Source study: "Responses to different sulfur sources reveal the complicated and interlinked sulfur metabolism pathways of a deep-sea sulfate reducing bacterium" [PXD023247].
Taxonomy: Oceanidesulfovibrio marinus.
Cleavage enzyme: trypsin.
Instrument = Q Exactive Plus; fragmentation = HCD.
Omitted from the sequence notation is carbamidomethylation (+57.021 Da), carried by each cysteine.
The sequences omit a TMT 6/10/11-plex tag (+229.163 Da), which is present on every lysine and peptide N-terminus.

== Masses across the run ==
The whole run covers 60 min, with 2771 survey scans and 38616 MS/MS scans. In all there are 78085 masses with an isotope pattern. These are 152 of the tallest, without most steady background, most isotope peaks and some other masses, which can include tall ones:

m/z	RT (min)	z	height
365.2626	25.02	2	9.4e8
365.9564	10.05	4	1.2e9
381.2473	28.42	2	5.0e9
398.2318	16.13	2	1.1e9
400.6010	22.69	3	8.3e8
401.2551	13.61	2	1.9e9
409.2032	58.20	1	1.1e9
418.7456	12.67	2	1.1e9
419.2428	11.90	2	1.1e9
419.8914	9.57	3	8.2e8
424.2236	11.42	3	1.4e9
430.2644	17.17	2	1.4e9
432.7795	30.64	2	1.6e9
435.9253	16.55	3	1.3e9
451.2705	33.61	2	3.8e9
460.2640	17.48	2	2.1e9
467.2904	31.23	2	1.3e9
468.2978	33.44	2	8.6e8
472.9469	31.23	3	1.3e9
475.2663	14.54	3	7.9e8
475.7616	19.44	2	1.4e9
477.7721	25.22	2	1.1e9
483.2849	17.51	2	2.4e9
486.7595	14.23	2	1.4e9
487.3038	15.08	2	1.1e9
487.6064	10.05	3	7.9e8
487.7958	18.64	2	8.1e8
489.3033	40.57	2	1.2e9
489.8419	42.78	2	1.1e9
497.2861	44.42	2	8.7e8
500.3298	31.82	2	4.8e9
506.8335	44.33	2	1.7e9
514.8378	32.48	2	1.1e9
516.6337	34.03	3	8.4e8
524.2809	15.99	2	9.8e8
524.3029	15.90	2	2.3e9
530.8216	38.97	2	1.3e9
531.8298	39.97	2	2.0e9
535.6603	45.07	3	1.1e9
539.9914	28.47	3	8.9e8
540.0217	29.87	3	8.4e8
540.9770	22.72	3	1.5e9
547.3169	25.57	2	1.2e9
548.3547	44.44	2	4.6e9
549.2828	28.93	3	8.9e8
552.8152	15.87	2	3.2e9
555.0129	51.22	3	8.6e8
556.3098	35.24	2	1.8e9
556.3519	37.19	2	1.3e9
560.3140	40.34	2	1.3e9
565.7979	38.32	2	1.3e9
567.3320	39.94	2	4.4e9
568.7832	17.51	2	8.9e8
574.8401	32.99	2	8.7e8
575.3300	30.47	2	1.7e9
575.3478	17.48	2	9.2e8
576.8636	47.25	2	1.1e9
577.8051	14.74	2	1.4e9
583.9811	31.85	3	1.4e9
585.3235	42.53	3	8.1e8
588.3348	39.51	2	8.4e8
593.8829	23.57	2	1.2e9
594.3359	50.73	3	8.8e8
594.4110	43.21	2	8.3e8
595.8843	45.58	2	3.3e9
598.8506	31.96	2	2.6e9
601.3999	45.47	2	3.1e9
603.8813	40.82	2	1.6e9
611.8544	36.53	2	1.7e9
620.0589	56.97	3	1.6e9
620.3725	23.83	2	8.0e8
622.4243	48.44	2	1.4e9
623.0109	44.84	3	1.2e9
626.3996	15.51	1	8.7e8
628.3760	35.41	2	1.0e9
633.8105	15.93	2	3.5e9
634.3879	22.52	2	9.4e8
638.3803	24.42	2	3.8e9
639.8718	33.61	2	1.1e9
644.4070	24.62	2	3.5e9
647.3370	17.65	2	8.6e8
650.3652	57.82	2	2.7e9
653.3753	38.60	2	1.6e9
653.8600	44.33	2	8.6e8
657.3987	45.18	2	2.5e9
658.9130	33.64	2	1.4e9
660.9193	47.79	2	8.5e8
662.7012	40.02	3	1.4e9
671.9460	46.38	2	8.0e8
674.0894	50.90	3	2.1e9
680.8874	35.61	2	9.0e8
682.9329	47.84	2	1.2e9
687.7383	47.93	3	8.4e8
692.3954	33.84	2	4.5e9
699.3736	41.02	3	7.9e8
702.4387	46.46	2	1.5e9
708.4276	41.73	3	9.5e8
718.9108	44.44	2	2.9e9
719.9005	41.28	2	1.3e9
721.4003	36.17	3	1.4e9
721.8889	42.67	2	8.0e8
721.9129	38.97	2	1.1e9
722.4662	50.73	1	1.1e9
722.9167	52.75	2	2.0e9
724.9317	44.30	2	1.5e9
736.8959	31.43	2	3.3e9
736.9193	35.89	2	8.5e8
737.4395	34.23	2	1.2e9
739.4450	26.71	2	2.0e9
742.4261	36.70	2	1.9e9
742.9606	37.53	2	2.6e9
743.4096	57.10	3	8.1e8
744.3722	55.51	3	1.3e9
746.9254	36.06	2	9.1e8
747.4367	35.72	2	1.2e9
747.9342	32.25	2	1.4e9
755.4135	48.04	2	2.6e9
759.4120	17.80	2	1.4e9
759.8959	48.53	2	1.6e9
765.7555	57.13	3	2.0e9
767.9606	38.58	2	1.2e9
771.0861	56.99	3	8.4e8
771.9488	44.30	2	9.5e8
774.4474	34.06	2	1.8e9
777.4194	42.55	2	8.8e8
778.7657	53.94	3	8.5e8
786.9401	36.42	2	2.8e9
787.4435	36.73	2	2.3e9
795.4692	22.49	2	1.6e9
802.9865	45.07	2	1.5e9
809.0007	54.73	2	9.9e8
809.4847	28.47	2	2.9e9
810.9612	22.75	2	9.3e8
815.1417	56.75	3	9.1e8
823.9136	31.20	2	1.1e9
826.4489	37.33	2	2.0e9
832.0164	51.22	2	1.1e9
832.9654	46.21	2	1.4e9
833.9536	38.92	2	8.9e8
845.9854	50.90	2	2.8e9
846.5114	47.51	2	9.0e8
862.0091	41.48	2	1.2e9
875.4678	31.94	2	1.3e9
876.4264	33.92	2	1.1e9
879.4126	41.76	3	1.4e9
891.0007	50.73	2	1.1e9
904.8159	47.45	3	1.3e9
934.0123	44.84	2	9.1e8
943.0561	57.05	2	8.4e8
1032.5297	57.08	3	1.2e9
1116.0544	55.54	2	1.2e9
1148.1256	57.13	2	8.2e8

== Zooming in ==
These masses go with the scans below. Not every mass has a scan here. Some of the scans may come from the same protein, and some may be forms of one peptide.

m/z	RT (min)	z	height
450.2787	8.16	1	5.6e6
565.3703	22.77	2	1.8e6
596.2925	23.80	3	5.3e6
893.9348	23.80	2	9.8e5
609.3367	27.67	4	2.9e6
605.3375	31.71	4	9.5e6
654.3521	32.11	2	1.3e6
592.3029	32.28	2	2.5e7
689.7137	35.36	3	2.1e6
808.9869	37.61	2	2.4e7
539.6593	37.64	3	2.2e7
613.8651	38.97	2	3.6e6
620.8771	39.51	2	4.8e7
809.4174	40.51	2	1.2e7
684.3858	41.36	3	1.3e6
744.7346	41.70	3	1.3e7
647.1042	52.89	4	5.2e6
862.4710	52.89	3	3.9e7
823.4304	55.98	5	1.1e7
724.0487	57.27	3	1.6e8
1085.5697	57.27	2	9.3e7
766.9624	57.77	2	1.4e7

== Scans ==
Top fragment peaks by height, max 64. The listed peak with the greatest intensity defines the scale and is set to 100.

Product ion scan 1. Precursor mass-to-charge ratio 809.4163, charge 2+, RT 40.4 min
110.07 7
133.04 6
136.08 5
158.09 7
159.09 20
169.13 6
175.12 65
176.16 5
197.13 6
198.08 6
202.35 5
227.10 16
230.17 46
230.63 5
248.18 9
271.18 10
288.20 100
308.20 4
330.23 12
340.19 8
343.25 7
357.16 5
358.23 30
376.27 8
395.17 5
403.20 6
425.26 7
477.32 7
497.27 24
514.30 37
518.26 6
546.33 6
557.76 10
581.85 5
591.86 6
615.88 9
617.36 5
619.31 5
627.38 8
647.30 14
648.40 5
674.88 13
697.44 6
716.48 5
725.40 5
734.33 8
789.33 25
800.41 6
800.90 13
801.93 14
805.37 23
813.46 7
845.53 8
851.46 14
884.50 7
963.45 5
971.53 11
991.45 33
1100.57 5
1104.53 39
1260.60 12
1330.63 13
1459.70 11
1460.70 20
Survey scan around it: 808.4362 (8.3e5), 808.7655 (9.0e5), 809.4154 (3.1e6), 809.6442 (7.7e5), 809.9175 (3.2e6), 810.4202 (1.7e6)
Fragment ions:
288.20 y2
175.12 y1
230.17 whole tag
1104.53 b7
514.30 y4
991.45 b6
358.23 b1
497.27 y4-NH3
805.37 b5
159.09 Imm-W
227.10 int. PE
647.30 b3
800.90 p-NH3 2+
1330.63 b9
330.23 a1
1260.60 y10
971.53 y8
271.18 y2-NH3
340.19 int. IPE
734.33 b4
627.38 y5
813.46 y6
884.50 y7
158.09 y1-NH3
800.41 p-H2O 2+
133.04 Imm-C(cam)
518.26 b2
963.45 a6
1100.57 y9
619.31 a3
Potential peptides: {"QCESAWIPELR": 0.99}

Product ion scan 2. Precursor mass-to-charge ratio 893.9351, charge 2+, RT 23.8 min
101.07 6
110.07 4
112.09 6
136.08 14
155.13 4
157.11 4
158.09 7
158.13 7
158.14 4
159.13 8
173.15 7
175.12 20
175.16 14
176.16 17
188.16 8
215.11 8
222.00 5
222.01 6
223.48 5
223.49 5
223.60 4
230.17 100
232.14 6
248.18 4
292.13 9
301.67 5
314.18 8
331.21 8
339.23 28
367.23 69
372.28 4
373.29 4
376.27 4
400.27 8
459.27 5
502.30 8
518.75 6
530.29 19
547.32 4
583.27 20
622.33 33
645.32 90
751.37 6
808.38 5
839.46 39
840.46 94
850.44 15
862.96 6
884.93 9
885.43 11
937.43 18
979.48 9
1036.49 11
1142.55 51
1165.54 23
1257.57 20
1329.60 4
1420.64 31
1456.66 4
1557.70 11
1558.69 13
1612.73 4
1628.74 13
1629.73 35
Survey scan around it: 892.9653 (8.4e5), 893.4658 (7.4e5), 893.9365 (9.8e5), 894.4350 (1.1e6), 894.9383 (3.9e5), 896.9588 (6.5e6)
Fragment ions:
230.17 whole tag
645.32 b3
367.23 b1
1142.55 y9
622.33 y5
1420.64 y11
339.23 a1
1165.54 b7
1257.57 y10
583.27 b7 2+
175.12 y1
530.29 b2
937.43 b5
850.44 y7
136.08 Imm-Y
885.43 p-H2O 2+ iso1
1036.49 b6
979.48 y8
884.93 p-H2O 2+
292.13 int. YQ
331.21 y3
215.11 y2-NH3
502.30 a2
314.18 y3-NH3
158.09 y1-NH3
232.14 y2
518.75 b6 2+
112.09 Imm-R-NH3
751.37 y6
101.07 Imm-Q
808.38 b4
459.27 y4
1456.66 b9
110.07 Imm-H
157.11 y1-H2O
Potential peptides: {"HYDYEVEYQVGR": 0.99}

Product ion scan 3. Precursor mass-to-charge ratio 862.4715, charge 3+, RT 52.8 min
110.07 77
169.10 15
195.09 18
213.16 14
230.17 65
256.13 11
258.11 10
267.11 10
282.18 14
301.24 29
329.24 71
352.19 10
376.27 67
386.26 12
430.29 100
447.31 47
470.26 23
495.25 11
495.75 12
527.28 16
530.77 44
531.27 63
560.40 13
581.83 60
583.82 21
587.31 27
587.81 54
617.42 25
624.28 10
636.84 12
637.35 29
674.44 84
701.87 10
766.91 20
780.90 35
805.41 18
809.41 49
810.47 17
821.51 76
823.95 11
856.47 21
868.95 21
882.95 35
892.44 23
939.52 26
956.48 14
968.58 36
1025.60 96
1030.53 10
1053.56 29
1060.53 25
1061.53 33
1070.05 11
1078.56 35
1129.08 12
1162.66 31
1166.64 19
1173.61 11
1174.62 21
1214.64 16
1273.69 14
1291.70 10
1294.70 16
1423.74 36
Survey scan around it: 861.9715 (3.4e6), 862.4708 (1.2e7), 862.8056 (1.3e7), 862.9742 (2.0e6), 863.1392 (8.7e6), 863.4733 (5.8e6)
Fragment ions:
430.29 b2
1025.60 y8
674.44 y5
110.07 Imm-H
821.51 y6
329.24 b1
376.27 y1
230.17 whole tag
581.83 y9 2+
809.41 b12 2+
447.31 y2
968.58 y7
1423.74 b10
780.90 b11 2+
882.95 b13 2+
1078.56 y17 2+
1061.53 b17-NH3 2+
1162.66 y9
301.24 a1
1053.56 b7
637.35 y10-H2O 2+
939.52 b6
617.42 y4
856.47 p-H2O 3+
1166.64 b8
195.09 int. HG
810.47 b5
1294.70 b9
956.48 b14 2+
1273.69 y10-H2O
560.40 y3
1129.08 y18 2+
823.95 y13 2+
1070.05 b17 2+
1291.70 y10
701.87 y11-NH3 2+
624.28 int. PPWEN
258.11 int. QE
267.11 int. EH
Potential peptides: {"VTPPWENLQEHGFFGGLAK": 0.99}

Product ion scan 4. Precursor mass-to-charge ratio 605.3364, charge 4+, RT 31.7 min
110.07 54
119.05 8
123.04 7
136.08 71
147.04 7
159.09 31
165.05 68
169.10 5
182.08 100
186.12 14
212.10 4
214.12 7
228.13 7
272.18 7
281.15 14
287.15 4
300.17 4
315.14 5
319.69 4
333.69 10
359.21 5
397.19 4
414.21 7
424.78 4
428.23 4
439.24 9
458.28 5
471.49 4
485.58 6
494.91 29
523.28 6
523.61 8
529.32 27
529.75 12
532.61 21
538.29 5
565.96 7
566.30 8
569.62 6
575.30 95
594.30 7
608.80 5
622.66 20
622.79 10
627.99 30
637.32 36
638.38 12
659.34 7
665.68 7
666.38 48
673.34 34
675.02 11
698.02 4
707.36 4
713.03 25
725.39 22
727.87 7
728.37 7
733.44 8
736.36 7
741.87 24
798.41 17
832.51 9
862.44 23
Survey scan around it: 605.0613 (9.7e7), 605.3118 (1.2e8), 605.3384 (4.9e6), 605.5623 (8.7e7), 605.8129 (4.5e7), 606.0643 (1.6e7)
Fragment ions:
136.08 Imm-Y
110.07 Imm-H
725.39 y8 2+
832.51 b6
733.44 b5
523.28 y14 4+
424.78 y3 2+
Potential peptides: {"VGYIAVHPEMEDKDK": 0.90}

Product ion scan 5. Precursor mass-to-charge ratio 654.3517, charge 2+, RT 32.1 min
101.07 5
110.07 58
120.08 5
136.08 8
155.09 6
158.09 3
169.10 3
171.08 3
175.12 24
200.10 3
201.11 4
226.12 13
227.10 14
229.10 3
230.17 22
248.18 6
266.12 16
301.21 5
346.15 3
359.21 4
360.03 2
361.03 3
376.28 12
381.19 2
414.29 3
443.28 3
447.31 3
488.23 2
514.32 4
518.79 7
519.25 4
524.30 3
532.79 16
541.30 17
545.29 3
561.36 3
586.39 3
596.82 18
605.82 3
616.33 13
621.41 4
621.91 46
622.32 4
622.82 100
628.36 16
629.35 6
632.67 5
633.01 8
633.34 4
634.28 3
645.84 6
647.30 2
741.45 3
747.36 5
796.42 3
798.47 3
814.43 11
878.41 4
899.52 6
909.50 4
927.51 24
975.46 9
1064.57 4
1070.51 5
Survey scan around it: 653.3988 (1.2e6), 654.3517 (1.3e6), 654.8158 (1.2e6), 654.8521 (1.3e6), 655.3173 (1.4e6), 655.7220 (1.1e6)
Fragment ions:
110.07 Imm-H
927.51 b6
230.17 whole tag
596.82 b8 2+
532.79 b7 2+
227.10 y2-NH3
226.12 y2-H2O
616.33 b3
814.43 b5
645.84 p-NH3 2+
899.52 a6
101.07 Imm-Q
909.50 b6-H2O
1064.57 b7
359.21 b1
545.29 b2
796.42 b5-H2O
381.19 y3
Potential peptides: {"EWAPTLHQP": 0.99}

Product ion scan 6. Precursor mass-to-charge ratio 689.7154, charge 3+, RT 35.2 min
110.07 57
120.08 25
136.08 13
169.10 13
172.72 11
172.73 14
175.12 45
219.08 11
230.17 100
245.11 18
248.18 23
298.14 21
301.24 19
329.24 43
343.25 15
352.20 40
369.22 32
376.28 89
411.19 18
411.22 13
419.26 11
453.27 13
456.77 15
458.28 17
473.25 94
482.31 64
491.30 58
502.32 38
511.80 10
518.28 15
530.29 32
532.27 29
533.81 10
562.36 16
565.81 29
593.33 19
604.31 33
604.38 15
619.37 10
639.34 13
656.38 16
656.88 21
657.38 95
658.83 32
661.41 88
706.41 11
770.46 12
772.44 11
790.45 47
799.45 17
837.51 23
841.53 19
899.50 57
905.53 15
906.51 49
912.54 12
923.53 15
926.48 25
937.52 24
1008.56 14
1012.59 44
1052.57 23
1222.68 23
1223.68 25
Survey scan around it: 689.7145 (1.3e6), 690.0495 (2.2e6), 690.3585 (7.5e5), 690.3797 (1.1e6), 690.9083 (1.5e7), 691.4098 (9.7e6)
Fragment ions:
230.17 whole tag
376.28 y1
110.07 Imm-H
532.27 b7 2+
926.48 b6
841.53 y6-CH4SO
905.53 y6
453.27 y6 2+
136.08 Imm-Y
Potential peptides: {"YYIEGAHVPLM[Oxidation]TAK": 0.50}

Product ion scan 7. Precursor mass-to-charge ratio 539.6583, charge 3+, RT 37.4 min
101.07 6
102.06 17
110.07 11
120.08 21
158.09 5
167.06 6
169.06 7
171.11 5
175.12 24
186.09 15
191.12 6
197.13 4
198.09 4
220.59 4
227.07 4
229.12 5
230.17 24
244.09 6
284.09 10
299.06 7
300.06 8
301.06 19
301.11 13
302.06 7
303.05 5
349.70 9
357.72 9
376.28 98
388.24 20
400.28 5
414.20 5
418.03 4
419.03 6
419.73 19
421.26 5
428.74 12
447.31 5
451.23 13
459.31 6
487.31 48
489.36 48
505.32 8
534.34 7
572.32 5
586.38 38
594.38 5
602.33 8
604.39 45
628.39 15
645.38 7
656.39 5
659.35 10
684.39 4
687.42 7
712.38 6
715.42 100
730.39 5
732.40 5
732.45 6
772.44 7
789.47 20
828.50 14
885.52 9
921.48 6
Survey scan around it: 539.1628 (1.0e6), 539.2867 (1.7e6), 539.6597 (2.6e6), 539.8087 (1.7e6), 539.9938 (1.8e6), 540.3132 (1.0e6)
Fragment ions:
715.42 b5
376.28 y1
489.36 y2
487.31 b3
604.39 y3
586.38 b4
230.17 whole tag
789.47 y5
388.24 b2
102.06 Imm-E
186.09 int. GQ
828.50 b6
301.11 int. GQD
357.72 y4-H2O 2+
885.52 b7
687.42 a5
772.44 y5-NH3
732.45 y4
244.09 int. QD
459.31 a3
101.07 Imm-Q
229.12 int. VE
158.09 int. GQ-CO
171.11 int. AV
414.20 int. IGQD
Potential peptides: {"SAVVEIGQDIK": 0.99}

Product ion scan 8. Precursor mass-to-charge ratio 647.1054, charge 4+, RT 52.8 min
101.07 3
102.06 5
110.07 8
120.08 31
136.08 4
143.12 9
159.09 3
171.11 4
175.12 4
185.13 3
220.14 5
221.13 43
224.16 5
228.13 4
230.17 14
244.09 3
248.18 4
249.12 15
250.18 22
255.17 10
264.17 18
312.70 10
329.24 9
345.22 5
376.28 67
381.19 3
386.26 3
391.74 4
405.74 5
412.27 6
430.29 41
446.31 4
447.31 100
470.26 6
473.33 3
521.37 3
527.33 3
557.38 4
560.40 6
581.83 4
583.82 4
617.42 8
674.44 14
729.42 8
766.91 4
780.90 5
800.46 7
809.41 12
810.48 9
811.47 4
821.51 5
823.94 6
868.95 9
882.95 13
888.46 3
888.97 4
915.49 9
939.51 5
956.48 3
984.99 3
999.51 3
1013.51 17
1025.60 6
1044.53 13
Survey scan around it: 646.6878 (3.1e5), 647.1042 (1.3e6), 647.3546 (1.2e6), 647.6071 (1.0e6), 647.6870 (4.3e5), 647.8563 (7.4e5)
The same neutral mass as scan 3, in a different charge state and at about the same time. The peaks in common include scan 3's y2, y3, y4, y5, y6, y8, y9 2+ and y13 2+.
Fragment ions:
447.31 y2
376.28 y1
430.29 b2
120.08 Imm-F
1013.51 b16 2+
674.44 y5
230.17 whole tag
882.95 b13 2+
809.41 b12 2+
143.12 int. GL-CO
810.48 b5
329.24 b1
110.07 Imm-H
617.42 y4
560.40 y3
823.94 y13 2+
412.27 b2-H2O
1025.60 y8
102.06 Imm-E
821.51 y6
224.16 y2 2+
780.90 b11 2+
939.51 b6
581.83 y9 2+
171.11 int. GL
228.13 int. NL
888.97 y14 2+ iso1
159.09 Imm-W
381.19 int. PPW
244.09 int. EN
185.13 int. LA
984.99 b15 2+
527.33 b3
888.46 y14 2+
956.48 b14 2+
101.07 Imm-Q
Potential peptides: {"VTPPWENLQEHGFFGGLAK": 0.99}

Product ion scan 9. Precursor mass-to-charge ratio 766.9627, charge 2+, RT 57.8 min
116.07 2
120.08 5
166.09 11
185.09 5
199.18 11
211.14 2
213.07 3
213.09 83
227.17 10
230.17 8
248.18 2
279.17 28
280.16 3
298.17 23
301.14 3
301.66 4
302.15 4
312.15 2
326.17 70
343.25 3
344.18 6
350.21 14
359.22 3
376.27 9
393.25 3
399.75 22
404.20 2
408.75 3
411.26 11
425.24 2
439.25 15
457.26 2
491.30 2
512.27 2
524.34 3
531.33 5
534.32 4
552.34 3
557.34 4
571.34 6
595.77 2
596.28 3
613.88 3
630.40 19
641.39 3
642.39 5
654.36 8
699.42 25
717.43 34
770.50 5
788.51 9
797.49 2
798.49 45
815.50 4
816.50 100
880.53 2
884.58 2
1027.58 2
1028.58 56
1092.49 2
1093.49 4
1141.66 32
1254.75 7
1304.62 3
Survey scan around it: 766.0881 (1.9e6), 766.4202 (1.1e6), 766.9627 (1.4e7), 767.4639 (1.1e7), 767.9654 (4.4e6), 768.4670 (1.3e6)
Fragment ions:
816.50 b6
213.09 int. PD
326.17 int. PDL
1028.58 b8
798.49 b6-H2O
717.43 b5
1141.66 b9
279.17 y2
699.42 b5-H2O
630.40 b4
439.25 int. PDLI
166.09 y1
199.18 int. LI-CO
227.17 int. LI
788.51 a6
230.17 whole tag
1254.75 b10
531.33 b3
120.08 Imm-F
185.09 int. PD-CO
552.34 int. PDLIL
343.25 b1
312.15 int. VPD
425.24 int. VPDL
Potential peptides: {"LSTVSVPDLILF": 0.99}

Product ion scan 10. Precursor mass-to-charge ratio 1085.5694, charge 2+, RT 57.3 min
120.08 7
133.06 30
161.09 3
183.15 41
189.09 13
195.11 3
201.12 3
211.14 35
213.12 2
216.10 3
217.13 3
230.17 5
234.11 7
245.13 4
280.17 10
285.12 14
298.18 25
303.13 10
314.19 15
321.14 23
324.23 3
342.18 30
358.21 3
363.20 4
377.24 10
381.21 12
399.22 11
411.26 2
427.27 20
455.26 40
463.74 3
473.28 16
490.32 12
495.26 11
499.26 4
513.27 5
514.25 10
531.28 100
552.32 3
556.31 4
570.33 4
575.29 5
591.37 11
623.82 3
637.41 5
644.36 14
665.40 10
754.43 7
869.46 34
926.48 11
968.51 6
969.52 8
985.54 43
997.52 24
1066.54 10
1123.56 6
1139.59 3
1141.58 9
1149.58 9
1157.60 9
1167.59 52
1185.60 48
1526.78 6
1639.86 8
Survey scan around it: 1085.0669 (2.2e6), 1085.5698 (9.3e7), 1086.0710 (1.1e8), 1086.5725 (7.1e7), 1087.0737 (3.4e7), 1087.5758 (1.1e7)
Fragment ions:
531.28 y5
1167.59 b9-H2O
1185.60 b9
985.54 y9
183.15 int. LP-CO
455.26 int. PPFL
211.14 int. LP
869.46 b5
133.06 y1
342.18 int. PPF
298.18 int. PIS
997.52 b7
321.14 y3
644.36 y6
189.09 int. ST
490.32 b2
399.22 int. PIST
591.37 b3
926.48 b6
303.13 y3-H2O
1066.54 b8-H2O
377.24 b1
280.17 int. PIS-H2O
514.25 y5-NH3
665.40 int. PPFLPI
1157.60 a9
1639.86 b13
969.52 a7
120.08 Imm-F
234.11 y2
754.43 b4
1526.78 b12
968.51 y9-NH3
513.27 y5-H2O
230.17 whole tag
245.13 int. PF
552.32 int. PPFLP
324.23 int. LPI
161.09 int. ST-CO
216.10 y2-H2O
217.13 int. PF-CO
201.12 int. IS
195.11 int. PP
358.21 int. PFL
411.26 int. LPIS
Potential peptides: {"FLTYDGASTPPFLPISTN": 0.99}

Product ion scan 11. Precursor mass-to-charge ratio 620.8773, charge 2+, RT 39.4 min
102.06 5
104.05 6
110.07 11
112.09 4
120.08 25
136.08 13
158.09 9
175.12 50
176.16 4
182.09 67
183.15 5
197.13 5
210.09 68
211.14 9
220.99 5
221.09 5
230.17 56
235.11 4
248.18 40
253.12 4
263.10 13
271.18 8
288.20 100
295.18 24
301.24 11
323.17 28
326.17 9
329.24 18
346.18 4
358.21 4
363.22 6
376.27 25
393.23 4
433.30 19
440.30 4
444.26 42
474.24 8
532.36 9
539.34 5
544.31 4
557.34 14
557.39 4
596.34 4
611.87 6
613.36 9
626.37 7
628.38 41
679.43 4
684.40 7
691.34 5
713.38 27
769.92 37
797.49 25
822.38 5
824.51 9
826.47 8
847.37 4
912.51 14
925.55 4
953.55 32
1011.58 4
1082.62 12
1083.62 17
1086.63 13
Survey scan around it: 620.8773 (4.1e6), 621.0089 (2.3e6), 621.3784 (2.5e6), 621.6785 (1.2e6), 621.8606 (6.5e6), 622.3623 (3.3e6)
Fragment ions:
288.20 y2
230.17 whole tag
175.12 y1
444.26 b2
628.38 b4
953.55 b7
797.49 y7
329.24 b1
557.34 b3
912.51 y8
301.24 a1
158.09 y1-NH3
824.51 b6
613.36 y5
326.17 int. PVE
271.18 y2-NH3
684.40 y6
611.87 p-H2O 2+
102.06 Imm-E
539.34 b3-H2O
112.09 Imm-R-NH3
596.34 y5-NH3
925.55 a7
Potential peptides: {"VDLAPVEIR": 0.99}

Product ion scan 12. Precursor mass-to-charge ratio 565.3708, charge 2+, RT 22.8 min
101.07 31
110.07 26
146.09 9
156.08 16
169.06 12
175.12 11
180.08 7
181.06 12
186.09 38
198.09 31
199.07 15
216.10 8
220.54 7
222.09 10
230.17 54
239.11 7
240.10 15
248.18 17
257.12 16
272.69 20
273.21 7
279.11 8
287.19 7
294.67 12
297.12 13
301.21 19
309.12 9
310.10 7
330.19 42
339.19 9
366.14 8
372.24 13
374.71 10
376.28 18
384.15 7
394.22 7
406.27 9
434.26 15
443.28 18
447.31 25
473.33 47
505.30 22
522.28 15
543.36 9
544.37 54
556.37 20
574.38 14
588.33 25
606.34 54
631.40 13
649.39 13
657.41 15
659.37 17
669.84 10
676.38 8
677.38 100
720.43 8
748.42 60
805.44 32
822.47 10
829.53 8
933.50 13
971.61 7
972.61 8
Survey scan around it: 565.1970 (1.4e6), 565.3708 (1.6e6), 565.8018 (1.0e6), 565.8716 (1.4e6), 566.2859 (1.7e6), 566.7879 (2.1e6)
Fragment ions:
230.17 whole tag
473.33 y2
556.37 b4
301.21 b1
376.28 y1
443.28 b3
657.41 b5
574.38 y3
372.24 b2
406.27 y6-H2O 2+
829.53 y6
273.21 a1
Potential peptides: {"AAAITPK": 0.99}

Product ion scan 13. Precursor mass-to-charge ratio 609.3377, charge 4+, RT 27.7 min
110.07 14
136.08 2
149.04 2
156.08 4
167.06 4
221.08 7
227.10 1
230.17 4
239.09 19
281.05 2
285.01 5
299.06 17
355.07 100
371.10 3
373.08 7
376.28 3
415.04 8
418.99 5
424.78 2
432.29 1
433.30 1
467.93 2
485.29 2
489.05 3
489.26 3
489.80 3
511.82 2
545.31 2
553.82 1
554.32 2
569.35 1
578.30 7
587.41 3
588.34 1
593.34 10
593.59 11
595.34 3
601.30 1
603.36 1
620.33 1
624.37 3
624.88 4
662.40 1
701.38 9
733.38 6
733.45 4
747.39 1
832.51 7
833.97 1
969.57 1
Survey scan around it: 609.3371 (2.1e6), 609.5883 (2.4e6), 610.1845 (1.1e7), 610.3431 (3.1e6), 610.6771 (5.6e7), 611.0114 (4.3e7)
Relative to scan 4, this peptide measures about 16.01 Da heavier. Shared peaks include that scan's b5, b6 and y3 2+. Moved by the same mass, divided by the ion's charge: that scan's y8 2+ to 733.38.
Fragment ions:
110.07 Imm-H
593.59 p-CH4SO 4+ iso1
593.34 p-CH4SO 4+
701.38 y8-CH4SO 2+
832.51 b6
733.38 y8 2+
733.45 b5
230.17 whole tag
376.28 y1
489.26 y8 3+
424.78 y3 2+
485.29 b7 2+
136.08 Imm-Y
662.40 b4
588.34 y6-CH4SO 2+
969.57 b7
620.33 y6 2+
Potential peptides: {"VGYIAVHPEM[Oxidation]EDKDK": 0.99}

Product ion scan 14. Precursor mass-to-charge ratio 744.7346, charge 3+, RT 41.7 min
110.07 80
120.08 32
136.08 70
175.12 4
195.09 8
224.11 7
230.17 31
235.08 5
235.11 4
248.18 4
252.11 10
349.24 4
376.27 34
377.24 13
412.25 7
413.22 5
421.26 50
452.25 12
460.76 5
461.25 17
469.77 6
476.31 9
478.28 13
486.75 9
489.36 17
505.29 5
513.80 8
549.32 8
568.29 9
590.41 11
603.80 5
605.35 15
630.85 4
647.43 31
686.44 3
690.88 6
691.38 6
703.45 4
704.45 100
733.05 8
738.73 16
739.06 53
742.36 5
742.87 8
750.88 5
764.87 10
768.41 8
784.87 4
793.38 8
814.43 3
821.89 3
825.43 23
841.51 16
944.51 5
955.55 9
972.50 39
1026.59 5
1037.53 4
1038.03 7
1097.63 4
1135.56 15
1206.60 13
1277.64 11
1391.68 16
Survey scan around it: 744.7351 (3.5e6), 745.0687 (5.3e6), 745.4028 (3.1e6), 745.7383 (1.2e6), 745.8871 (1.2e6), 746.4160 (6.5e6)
Fragment ions:
704.45 y5
110.07 Imm-H
136.08 Imm-Y
739.06 p-NH3 3+
421.26 y6 2+
972.50 b6
376.27 y1
120.08 Imm-F
230.17 whole tag
647.43 y4
825.43 b5
489.36 y2
1391.68 b10
738.73 p-H2O 3+
841.51 y6
605.35 b3
1135.56 b7
1206.60 b8
478.28 y7 2+
377.24 b1
590.41 y3
1277.64 b9
252.11 int. NH
764.87 b11 2+
476.31 b2
955.55 y7
195.09 int. HG
768.41 b4
513.80 y8 2+
549.32 y9 2+
793.38 b12 2+
224.11 int. NH-CO
412.25 y6-H2O 2+
469.77 y7-NH3 2+
1026.59 y8
944.51 a6
505.29 y8-NH3 2+
235.11 int. YA
349.24 a1
630.85 y10 2+
1097.63 y9
784.87 b12-NH3 2+
686.44 y5-H2O
821.89 b13 2+
814.43 y13 2+
Potential peptides: {"FVEYGFYAANHGGTLK": 0.99}

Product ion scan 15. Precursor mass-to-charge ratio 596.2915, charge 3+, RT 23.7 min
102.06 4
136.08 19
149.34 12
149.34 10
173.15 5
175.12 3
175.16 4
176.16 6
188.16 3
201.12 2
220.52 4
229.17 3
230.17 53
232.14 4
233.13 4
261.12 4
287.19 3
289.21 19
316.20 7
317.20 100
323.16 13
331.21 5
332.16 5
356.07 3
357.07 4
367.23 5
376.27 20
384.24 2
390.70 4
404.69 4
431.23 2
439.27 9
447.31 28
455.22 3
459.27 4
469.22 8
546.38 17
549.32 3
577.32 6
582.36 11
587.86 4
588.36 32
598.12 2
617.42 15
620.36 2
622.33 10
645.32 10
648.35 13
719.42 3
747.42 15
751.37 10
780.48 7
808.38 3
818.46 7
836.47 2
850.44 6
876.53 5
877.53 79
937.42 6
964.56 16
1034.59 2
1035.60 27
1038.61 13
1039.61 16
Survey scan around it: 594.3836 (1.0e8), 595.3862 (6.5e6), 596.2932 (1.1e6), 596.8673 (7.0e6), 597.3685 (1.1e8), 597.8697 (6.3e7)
The same neutral mass as scan 2, in a different charge state and at about the same time. The peaks in common include that scan's b5, y1, y2, y3, y4, y5, y6 and y7.
Fragment ions:
230.17 whole tag
136.08 Imm-Y
323.16 b3 2+
645.32 b3
622.33 y5
751.37 y6
469.22 b5 2+
937.42 b5
850.44 y7
367.23 b1
331.21 y3
404.69 b4 2+
459.27 y4
232.14 y2
102.06 Imm-E
175.12 y1
808.38 b4
Potential peptides: {"HYDYEVEYQVGR": 0.90}

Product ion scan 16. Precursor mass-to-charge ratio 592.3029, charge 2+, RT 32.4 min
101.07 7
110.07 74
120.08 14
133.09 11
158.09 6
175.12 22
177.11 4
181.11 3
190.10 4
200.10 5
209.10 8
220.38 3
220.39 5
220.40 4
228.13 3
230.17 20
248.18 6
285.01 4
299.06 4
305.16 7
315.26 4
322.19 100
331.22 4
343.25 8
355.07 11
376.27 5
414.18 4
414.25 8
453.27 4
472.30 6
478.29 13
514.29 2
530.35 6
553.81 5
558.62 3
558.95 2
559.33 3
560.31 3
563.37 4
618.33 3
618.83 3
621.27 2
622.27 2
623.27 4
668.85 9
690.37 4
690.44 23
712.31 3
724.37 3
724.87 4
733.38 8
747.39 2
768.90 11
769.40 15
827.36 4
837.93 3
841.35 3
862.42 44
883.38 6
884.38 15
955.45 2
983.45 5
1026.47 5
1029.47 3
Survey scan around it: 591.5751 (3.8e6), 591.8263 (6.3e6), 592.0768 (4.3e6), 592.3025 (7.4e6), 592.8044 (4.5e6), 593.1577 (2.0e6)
Fragment ions:
322.19 y2
862.42 b6
175.12 y1
230.17 whole tag
120.08 Imm-F
343.25 b1
305.16 y2-NH3
158.09 y1-NH3
472.30 b2
690.37 b4
315.26 a1
559.33 b3
841.35 y7
712.31 y6
747.39 b5
Potential peptides: {"LESMGDFR": 0.99}

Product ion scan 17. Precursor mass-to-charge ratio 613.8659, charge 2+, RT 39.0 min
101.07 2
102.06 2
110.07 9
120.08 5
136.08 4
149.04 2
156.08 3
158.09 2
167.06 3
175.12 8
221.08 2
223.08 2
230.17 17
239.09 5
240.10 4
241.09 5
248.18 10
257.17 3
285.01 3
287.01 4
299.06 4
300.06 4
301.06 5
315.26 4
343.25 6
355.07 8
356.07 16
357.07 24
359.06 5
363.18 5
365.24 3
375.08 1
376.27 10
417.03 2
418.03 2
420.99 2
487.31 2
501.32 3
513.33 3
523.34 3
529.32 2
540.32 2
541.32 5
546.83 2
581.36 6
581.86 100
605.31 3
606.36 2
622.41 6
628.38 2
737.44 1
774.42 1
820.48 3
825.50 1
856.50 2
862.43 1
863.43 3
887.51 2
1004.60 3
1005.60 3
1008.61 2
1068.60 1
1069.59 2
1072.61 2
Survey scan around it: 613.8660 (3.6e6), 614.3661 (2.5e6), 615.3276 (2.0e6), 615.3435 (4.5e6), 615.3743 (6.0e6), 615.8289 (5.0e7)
Fragment ions: no ion series assigned
Potential peptides: no peptide assigned

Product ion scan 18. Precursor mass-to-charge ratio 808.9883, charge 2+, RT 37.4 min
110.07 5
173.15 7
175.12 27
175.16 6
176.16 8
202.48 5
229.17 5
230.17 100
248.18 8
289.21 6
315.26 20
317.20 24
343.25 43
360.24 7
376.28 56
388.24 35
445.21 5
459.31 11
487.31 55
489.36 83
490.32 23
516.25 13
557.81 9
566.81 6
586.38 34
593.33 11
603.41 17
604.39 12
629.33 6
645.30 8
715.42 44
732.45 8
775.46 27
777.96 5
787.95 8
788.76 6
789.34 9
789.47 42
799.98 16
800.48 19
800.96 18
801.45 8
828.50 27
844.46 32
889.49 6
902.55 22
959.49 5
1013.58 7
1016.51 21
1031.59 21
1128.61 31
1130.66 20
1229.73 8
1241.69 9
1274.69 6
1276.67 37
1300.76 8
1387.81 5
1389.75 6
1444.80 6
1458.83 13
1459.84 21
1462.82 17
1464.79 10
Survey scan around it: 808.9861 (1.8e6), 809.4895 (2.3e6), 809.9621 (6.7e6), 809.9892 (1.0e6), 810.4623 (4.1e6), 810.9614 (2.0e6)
The same neutral mass as scan 7, in a different charge state and at about the same time. Shared peaks include scan 7's b4, b5, b6, y1, y2, y3, y4 and y5.
Fragment ions:
230.17 whole tag
489.36 y2
376.28 y1
487.31 b3
715.42 b5
789.47 y5
388.24 b2
586.38 b4
1128.61 b9
828.50 b6
317.20 b1
902.55 y6
1031.59 y7
1130.66 y8
800.48 p-H2O 2+ iso1
799.98 p-H2O 2+
604.39 y3
459.31 a3
1241.69 b10
732.45 y4
1229.73 y9
1300.76 y10
1013.58 b8
360.24 a2
289.21 a1
Potential peptides: {"SAVVEIGQDIK": 0.99}

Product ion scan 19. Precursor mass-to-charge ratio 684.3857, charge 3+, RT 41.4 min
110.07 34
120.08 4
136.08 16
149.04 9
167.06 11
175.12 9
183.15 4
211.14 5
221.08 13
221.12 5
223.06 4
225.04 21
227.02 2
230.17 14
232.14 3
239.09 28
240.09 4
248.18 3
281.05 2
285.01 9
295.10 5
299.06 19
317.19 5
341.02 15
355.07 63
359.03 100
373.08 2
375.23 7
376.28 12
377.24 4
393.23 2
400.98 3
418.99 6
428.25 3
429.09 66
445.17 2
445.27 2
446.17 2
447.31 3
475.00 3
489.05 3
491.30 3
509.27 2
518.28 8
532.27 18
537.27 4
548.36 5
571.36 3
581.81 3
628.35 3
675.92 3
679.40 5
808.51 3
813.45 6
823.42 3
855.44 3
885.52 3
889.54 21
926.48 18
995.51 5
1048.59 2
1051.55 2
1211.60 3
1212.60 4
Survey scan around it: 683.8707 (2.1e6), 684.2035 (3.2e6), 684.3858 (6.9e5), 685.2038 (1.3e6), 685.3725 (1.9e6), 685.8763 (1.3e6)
Fragment ions:
110.07 Imm-H
889.54 y6
926.48 b6
532.27 b7 2+
136.08 Imm-Y
230.17 whole tag
376.28 y1
679.40 y4
548.36 y3
855.44 b5
581.81 b8 2+
447.31 y2
445.27 y6 2+
393.23 b1
Potential peptides: {"YYIEGAHVPLMTAK": 0.99}

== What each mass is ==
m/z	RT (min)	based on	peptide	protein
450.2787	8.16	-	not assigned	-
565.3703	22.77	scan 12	AAAITPK	Aminotransferase (A0ABX6NFX2)
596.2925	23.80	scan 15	HYDYEVEYQVGR	Type II secretion system F family protein (A0A6P1ZG46)
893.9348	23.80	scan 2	HYDYEVEYQVGR	Type II secretion system F family protein (A0A6P1ZG46)
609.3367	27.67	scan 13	VGYIAVHPEM[Oxidation]EDKDK	Aminotransferase (A0ABX6NFX2)
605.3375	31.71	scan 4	VGYIAVHPEMEDKDK	Aminotransferase (A0ABX6NFX2)
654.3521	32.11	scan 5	EWAPTLHQP	Uncharacterized protein (A0ABX6NJQ2)
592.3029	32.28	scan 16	LESMGDFR	Yip1 domain-containing protein (A0A6P1ZKS0)
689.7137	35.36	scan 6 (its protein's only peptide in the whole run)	YYIEGAHVPLM[Oxidation]TAK (only a guess)	GAF domain-containing protein (A0A6P1ZLT8), if the peptide is right (rests on one peptide)
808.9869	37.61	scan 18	SAVVEIGQDIK	Type II secretion system F family protein (A0A6P1ZG46)
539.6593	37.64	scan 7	SAVVEIGQDIK	Type II secretion system F family protein (A0A6P1ZG46)
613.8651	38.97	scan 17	not assigned	-
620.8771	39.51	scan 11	VDLAPVEIR	Ribosomal RNA small subunit methyltransferase E (A0ABX6NDI3)
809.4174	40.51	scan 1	QCESAWIPELR	Ribosomal RNA small subunit methyltransferase E (A0ABX6NDI3)
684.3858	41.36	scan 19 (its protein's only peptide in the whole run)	YYIEGAHVPLMTAK	GAF domain-containing protein (A0A6P1ZLT8) (rests on one peptide)
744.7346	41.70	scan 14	FVEYGFYAANHGGTLK	Aminotransferase (A0ABX6NFX2)
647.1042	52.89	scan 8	VTPPWENLQEHGFFGGLAK	Yip1 domain-containing protein (A0A6P1ZKS0)
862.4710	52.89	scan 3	VTPPWENLQEHGFFGGLAK	Yip1 domain-containing protein (A0A6P1ZKS0)
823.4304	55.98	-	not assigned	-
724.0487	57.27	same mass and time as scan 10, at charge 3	FLTYDGASTPPFLPISTN	Aminotransferase (A0ABX6NFX2)
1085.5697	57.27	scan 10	FLTYDGASTPPFLPISTN	Aminotransferase (A0ABX6NFX2)
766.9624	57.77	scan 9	LSTVSVPDLILF	Type II secretion system F family protein (A0A6P1ZG46)

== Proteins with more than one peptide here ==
- Scans 1 and 11: 2 peptides of Ribosomal RNA small subunit methyltransferase E (E8L03_03935, A0ABX6NDI3). These scans cover residues 63-71 and 137-147 of its 243 residues.
- Scans 2, 7, 9, 15 and 18: 3 peptides of Type II secretion system F family protein (DQK91_13420, A0A6P1ZG46). These scans cover residues 59-70, 102-112 and 357-368 of its 404 residues.
- Scans 3, 8 and 16: 2 peptides of Yip1 domain-containing protein (DQK91_00285, A0A6P1ZKS0). These scans cover residues 136-143 and 161-179 of its 371 residues.
- Scans 4, 10, 12, 13 and 14: 4 peptides of Aminotransferase (E8L03_08315, A0ABX6NFX2). These scans cover residues 133-148, 165-171, 221-238 and 256-270 of its 397 residues.